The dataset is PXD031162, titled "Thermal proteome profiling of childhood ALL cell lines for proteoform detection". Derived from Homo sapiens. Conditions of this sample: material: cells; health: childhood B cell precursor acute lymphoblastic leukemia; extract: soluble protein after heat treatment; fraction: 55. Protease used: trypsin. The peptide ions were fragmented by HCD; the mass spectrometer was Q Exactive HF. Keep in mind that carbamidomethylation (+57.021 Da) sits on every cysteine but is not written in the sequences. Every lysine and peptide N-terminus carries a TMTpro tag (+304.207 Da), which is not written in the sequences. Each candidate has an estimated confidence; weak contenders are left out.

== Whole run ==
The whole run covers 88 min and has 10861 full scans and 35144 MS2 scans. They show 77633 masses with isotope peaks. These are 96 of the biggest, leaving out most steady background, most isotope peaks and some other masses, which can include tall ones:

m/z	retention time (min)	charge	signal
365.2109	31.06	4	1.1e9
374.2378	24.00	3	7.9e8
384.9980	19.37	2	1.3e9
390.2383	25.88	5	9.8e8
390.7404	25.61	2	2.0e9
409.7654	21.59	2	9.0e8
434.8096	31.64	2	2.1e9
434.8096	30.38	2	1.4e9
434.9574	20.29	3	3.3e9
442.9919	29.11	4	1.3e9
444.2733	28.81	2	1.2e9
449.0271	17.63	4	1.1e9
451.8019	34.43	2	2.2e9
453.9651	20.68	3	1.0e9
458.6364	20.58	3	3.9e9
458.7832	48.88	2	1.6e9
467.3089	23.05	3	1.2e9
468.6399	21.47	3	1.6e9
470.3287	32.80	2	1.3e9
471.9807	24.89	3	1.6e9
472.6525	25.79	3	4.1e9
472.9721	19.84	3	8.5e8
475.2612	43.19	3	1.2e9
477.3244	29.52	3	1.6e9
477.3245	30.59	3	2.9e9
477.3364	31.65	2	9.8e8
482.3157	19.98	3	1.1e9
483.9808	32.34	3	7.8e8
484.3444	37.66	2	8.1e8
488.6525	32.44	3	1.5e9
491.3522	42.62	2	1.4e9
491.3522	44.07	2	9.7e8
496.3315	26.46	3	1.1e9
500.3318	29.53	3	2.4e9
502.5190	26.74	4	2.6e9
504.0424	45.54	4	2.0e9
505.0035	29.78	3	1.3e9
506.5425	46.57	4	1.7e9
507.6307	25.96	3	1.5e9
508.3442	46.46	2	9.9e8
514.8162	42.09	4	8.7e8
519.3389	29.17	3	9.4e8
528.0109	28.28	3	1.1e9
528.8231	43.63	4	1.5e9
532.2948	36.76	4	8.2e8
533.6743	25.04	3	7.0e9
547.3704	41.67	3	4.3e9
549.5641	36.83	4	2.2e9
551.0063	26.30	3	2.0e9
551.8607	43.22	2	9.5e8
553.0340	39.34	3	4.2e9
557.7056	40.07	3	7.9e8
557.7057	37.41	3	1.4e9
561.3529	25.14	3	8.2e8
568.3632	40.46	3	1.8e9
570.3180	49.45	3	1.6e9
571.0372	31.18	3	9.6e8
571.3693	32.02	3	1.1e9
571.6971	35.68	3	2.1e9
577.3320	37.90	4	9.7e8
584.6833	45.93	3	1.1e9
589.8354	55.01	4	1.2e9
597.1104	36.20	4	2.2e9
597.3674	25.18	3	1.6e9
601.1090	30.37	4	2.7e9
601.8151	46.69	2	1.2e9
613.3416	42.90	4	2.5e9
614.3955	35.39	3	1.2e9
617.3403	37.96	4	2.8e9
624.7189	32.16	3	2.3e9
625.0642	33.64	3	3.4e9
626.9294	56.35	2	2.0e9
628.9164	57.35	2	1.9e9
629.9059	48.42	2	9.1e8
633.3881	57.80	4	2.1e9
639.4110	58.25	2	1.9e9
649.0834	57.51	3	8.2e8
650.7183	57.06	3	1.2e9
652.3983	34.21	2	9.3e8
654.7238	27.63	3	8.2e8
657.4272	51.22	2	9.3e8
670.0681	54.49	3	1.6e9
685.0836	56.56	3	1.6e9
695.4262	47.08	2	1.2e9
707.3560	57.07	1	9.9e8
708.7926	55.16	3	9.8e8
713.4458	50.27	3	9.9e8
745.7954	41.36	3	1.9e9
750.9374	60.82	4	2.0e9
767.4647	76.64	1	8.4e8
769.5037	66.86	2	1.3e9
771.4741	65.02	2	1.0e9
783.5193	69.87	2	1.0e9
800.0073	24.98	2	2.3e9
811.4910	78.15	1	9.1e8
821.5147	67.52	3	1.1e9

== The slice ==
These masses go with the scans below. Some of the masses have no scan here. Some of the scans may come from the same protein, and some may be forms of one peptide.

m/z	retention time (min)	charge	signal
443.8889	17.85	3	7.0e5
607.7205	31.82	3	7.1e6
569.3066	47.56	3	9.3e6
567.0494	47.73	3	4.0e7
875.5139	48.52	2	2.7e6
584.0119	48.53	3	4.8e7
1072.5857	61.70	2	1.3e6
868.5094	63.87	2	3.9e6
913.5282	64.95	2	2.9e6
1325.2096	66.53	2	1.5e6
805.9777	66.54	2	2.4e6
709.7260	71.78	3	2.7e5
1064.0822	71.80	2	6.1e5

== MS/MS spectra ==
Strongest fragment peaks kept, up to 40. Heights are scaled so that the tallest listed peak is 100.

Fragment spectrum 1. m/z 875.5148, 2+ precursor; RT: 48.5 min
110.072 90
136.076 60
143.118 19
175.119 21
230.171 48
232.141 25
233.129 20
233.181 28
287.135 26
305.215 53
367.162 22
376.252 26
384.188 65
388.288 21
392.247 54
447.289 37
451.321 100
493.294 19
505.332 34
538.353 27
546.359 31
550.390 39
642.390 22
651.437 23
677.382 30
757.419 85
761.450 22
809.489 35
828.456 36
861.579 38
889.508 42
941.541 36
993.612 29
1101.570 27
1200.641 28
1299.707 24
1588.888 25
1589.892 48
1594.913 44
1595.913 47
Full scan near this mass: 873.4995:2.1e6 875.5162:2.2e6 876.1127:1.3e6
Proposed peptides:
  SLHDALCVVK, 0.99
Source protein: T-complex protein 1 subunit alpha (TCP1, P17987)
Assigned peaks:
imm. H	110.07
tag ion	305.22
b1	392.25
y1	451.32
b2	505.33
y2	550.39
b3	642.39
b4	757.42
y4	809.49
b5	828.46
b6	941.54
y6	993.61
b7	1101.57
b8	1200.64
b9	1299.71

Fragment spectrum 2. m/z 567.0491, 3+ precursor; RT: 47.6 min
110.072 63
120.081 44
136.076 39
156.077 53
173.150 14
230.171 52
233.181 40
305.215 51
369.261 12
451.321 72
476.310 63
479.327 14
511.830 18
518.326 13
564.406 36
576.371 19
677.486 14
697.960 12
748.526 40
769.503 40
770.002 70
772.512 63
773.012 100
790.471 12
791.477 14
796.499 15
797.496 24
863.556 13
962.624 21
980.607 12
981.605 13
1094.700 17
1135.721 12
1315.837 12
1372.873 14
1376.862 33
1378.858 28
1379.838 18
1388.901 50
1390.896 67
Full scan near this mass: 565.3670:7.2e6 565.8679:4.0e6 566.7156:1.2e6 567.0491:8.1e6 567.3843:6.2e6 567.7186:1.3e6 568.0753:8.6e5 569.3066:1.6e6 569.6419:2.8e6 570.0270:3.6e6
Proposed peptides:
  KVDALLK, 0.99
Source protein: CAP-Gly domain-containing linker protein 2 (CLIP2, Q9UDT6)
Assigned peaks:
tag ion	305.22
b1++	369.26
y1	451.32
b3++	476.31
b4++	511.83
y2	564.41
y3	677.49
y4	748.53
y5	863.56
y6	962.62
b5	1135.72

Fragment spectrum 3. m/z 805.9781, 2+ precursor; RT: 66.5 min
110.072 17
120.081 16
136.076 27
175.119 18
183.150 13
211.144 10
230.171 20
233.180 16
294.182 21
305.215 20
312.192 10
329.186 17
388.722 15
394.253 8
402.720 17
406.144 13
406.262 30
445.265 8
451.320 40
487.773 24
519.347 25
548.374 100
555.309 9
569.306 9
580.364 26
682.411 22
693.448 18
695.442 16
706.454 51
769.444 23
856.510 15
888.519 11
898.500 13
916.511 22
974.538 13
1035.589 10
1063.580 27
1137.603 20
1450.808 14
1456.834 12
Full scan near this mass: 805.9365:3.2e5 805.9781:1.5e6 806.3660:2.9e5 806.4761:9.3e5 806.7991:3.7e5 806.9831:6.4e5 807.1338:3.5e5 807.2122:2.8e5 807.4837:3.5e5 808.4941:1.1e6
Proposed peptides:
  TLYSFFPK, 0.99
Source protein: DNA mismatch repair protein Msh6 (MSH6, P52701)
Assigned peaks:
imm. F	120.08
imm. Y	136.08
tag ion	305.22
b1	406.26
y1	451.32
b2	519.35
y2	548.37
b3	682.41
y3	695.44
b4	769.44
a5	888.52
b5-H2O	898.50
b5	916.51
a6	1035.59
b6	1063.58

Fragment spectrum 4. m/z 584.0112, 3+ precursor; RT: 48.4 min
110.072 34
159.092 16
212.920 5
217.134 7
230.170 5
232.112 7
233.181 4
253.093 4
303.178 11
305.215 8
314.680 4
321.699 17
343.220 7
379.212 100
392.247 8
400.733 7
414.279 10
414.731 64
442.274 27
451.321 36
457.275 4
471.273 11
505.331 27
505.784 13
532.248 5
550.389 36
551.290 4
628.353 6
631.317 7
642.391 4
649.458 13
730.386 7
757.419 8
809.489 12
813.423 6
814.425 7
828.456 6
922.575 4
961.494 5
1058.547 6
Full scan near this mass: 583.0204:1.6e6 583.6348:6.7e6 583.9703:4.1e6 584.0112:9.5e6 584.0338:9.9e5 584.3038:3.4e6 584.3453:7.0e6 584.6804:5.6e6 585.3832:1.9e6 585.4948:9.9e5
The same neutral mass as scan 1, in a different charge state and at about the same time. Shared peaks include scan 1's b1, b2, b3, b4, b5, y1, y2 and y4.
Proposed peptides:
  SLHDALCVVK, 0.99
Source protein: T-complex protein 1 subunit alpha (TCP1, P17987)
Assigned peaks:
imm. H	110.07
int(HD)	253.09
tag ion	305.22
b3++	321.70
b4++	379.21
b1	392.25
b5++	414.73
y1	451.32
b6++	471.27
b2	505.33
y2	550.39
b7++	551.29
b3	642.39
y3	649.46
b4	757.42
y4	809.49
b5	828.46
y5	922.58

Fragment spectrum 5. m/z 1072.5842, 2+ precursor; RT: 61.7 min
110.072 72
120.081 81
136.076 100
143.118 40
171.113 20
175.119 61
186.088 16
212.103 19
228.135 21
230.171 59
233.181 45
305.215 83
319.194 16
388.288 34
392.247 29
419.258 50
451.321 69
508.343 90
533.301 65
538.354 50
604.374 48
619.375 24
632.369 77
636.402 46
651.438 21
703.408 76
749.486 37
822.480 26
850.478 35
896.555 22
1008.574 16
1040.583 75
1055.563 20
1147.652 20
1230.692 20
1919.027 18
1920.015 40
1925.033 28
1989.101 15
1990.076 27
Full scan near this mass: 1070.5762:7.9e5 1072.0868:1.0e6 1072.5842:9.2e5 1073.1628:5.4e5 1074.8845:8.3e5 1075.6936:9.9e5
Proposed peptides:
  NNVAFM[+15.9949]SYFLQGK isolated at M+1, 0.99
Source protein: Coatomer subunit beta' (COPB2, P35606)
Assigned peaks:
imm. F	120.08
imm. Y	136.08
int(VA-CO)	143.12
int(VA)	171.11
int(QG)	186.09
tag ion	305.22
b1	419.26
y1	451.32
y2	508.34
b2	533.30
a3	604.37
y3-NH3	619.38
b3	632.37
y3	636.40
b4	703.41
y4	749.49
a5	822.48
b5	850.48
y5	896.56

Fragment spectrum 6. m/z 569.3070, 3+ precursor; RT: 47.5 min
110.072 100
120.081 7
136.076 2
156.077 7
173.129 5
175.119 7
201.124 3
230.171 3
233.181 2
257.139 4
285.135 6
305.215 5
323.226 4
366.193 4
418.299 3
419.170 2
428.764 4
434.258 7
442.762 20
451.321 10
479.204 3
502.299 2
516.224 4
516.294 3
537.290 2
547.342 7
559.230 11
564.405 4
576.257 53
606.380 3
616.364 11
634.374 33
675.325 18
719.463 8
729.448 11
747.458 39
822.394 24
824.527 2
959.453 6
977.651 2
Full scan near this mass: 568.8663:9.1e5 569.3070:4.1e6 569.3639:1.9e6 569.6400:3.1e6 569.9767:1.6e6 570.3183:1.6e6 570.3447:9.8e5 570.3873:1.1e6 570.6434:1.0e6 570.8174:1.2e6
Proposed peptides:
  ELSIHFVPGSCR, 0.99
Source protein: Methionine adenosyltransferase 2 subunit beta (MAT2B, Q9NZL9)
Assigned peaks:
imm. H	110.07
imm. F	120.08
int(LS-CO)	173.13
y1	175.12
int(LS)	201.12
int(HF-CO)	257.14
int(HF)	285.14
tag ion	305.22
b1	434.26
b5++	442.76
y4	479.20
b6++	516.29
b2	547.34
y5-NH3	559.23
y5	576.26
a3	606.38
b3-H2O	616.36
b3	634.37
y6	675.33
a4	719.46
b4-H2O	729.45
b4	747.46
y7	822.39
y8	959.45

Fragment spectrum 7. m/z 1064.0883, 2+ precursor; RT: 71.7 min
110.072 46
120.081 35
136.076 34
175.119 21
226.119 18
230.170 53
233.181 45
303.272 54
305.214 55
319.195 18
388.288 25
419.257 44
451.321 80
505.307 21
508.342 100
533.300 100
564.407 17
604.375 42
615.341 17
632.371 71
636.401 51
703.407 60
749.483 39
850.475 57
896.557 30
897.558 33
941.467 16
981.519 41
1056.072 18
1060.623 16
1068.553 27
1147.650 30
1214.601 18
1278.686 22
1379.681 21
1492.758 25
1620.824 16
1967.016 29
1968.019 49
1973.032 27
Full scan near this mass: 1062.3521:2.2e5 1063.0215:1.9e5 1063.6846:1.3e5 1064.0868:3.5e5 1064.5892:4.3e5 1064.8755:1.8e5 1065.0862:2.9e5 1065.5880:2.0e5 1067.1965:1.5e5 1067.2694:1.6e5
Proposed peptides:
  NNVAFMSYFLQGK, 0.99
Source protein: Coatomer subunit beta' (COPB2, P35606)
Assigned peaks:
imm. F	120.08
imm. Y	136.08
tag ion	305.21
b1	419.26
y1	451.32
a2	505.31
y2	508.34
b2	533.30
a3	604.38
b3-NH3	615.34
b3	632.37
y3	636.40
b4	703.41
y4	749.48
b5	850.48
y5	896.56
y5 M+1	897.56
b6	981.52
b7	1068.55

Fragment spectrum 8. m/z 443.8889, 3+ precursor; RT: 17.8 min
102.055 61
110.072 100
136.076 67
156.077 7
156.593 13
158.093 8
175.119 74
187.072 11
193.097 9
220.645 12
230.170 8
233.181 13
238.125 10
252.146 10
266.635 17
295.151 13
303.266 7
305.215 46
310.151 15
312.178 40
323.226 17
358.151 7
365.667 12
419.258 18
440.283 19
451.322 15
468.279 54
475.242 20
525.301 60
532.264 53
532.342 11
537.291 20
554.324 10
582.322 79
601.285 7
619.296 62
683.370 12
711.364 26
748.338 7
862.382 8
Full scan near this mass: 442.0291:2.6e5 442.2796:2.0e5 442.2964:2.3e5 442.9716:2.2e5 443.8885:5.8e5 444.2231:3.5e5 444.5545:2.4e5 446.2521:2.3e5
Proposed peptides:
  YGGESGYHR, 0.99
Source protein: Choline transporter-like protein 2 (SLC44A2, Q8IWA5)
Assigned peaks:
imm. E	102.06
imm. H	110.07
imm. Y	136.08
y2++	156.59
y1-NH3	158.09
y1	175.12
int(GE)	187.07
y3++	238.13
y4++	266.64
y2-NH3	295.15
tag ion	305.22
y5++	310.15
y2	312.18
int(GYH)	358.15
y6-H2O++	365.67
a1	440.28
b1	468.28
y3	475.24
b2	525.30
y4	532.26
a3	554.32
b3	582.32
y5-H2O	601.29
y5	619.30
a4	683.37
b4	711.36
y6	748.34
y8	862.38

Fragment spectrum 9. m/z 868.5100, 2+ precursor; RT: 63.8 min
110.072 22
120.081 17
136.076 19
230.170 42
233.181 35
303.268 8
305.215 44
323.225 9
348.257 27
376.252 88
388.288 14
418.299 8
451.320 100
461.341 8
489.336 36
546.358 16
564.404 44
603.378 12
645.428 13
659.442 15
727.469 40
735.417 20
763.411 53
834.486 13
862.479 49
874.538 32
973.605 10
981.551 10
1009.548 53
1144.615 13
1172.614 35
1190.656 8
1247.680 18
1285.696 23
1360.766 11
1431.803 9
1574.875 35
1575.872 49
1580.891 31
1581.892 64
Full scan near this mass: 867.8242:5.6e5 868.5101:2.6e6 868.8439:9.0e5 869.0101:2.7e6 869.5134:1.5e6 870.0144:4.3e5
Proposed peptides:
  ALGGCVFYLK, 0.99
Source protein: DNA mismatch repair protein Msh6 (MSH6, P52701)
Assigned peaks:
imm. F	120.08
imm. Y	136.08
tag ion	305.22
a1	348.26
b1	376.25
y1	451.32
a2	461.34
b2	489.34
b3	546.36
y2	564.40
b4	603.38
y3	727.47
a5	735.42
b5	763.41
a6	834.49
b6	862.48
y4	874.54
y5	973.61
a7	981.55
b7	1009.55
a8	1144.62
b8	1172.61
y7	1190.66
y8	1247.68
b9	1285.70
y9	1360.77

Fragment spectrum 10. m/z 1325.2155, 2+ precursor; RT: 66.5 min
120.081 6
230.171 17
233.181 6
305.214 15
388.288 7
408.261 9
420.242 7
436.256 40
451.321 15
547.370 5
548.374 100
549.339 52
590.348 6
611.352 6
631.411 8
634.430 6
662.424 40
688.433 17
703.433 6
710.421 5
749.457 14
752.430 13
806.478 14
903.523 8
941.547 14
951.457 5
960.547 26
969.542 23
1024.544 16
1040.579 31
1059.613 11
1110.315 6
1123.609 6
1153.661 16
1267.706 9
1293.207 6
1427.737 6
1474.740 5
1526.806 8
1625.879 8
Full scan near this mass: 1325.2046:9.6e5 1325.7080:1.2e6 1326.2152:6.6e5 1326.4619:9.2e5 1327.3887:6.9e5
Proposed peptides:
  MLISGYALNCVVGSQGM[+15.9949]PK, 0.99
Source protein: T-complex protein 1 subunit alpha (TCP1, P17987)
Assigned peaks:
tag ion	305.21
a1	408.26
b1	436.26
y1	451.32
y2	548.37
b2	549.34
y3-CH4SO	631.41
a3	634.43
b3	662.42
y4-CH4SO	688.43
b4	749.46
y4	752.43
b5	806.48
y6-CH4SO	903.52
a6	941.55
y7-CH4SO	960.55
b6	969.54
y7	1024.54
b7	1040.58
y8-CH4SO	1059.61
y8	1123.61
b8	1153.66
b9	1267.71
prec-CH4SO++	1293.21
b10	1427.74
b11	1526.81
b12	1625.88

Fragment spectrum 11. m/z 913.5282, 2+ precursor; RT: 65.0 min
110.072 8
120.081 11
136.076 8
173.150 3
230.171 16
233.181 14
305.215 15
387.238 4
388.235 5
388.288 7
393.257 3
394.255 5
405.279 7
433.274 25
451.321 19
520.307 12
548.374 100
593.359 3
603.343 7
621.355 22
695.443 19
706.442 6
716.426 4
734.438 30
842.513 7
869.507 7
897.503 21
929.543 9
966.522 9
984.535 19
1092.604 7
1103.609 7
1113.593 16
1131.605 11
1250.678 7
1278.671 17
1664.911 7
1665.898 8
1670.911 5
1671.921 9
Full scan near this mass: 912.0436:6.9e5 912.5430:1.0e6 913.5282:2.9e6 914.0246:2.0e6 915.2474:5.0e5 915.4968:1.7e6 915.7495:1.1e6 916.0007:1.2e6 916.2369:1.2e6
Against scan 3, this peptide measures about 215.10 Da heavier. Shared peaks include scan 3's y1, y2 and y3. Shifted by that mass: scan 3's b1 to 621.36 (b3 here), b2 to 734.44 (b4 here), b3 to 897.50 (b5 here), b4 to 984.54 (b6 here), b5 to 1131.61 (b7 here).
Proposed peptides:
  QSTLYSFFPK, 0.90
Source protein: DNA mismatch repair protein Msh6 (MSH6, P52701)
Assigned peaks:
imm. F	120.08
imm. Y	136.08
tag ion	305.22
a1	405.28
b1	433.27
y1	451.32
b2	520.31
y2	548.37
a3	593.36
y7++	603.34
b3	621.36
y3	695.44
a4	706.44
b4-H2O	716.43
b4	734.44
y4	842.51
a5	869.51
b5	897.50
y5	929.54
b6-H2O	966.52
b6	984.54
y6	1092.60
a7	1103.61
b7-H2O	1113.59
b7	1131.61
a8	1250.68
b8	1278.67

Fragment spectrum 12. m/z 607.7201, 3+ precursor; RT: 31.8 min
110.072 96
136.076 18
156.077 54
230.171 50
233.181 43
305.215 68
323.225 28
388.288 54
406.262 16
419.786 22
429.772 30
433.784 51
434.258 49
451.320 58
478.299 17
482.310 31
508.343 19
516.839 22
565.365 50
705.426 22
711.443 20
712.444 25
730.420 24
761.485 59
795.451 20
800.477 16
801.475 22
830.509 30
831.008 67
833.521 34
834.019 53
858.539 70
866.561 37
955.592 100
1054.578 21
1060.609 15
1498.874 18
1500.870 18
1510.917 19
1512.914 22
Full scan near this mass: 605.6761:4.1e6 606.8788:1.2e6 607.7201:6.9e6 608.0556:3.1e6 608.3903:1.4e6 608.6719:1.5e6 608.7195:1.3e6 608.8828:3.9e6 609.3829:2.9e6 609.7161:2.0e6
Proposed peptides:
  EKPPPVNK, 0.99
Source protein: Histone-lysine N-methyltransferase 2A (KMT2A, Q03164)
Assigned peaks:
tag ion	305.22
a1	406.26
y5++	429.77
b2++	433.78
b1	434.26
y1	451.32
y6++	478.30
b3++	482.31
y2	565.37
y4	761.49
y5	858.54
b2	866.56
y6	955.59

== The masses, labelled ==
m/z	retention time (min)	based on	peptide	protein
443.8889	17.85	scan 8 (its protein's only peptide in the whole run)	YGGESGYHR	SLC44A2 (rests on one peptide)
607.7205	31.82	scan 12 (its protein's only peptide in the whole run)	EKPPPVNK	KMT2A (rests on one peptide)
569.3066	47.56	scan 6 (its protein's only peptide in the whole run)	ELSIHFVPGSCR	MAT2B (rests on one peptide)
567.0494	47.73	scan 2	KVDALLK	CLIP2
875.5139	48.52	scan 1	SLHDALCVVK	TCP1
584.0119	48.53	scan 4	SLHDALCVVK	TCP1
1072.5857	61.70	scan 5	NNVAFM[+15.9949]SYFLQGK isolated at M+1	COPB2
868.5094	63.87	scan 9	ALGGCVFYLK	MSH6
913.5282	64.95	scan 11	QSTLYSFFPK	MSH6
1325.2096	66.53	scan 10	MLISGYALNCVVGSQGM[+15.9949]PK	TCP1
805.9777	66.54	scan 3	TLYSFFPK	MSH6
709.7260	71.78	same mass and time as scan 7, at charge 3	NNVAFMSYFLQGK	COPB2
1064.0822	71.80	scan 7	NNVAFMSYFLQGK	COPB2

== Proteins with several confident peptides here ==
- Scans 1, 4 and 10: 2 peptides of T-complex protein 1 subunit alpha (TCP1, P17987). These scans cover residues 209-227 and 391-400 of its 556 residues.
- Scans 3, 9 and 11: 3 peptides of DNA mismatch repair protein Msh6 (MSH6, P52701). These scans cover residues 4-13 and 683-692 of its 1360 residues.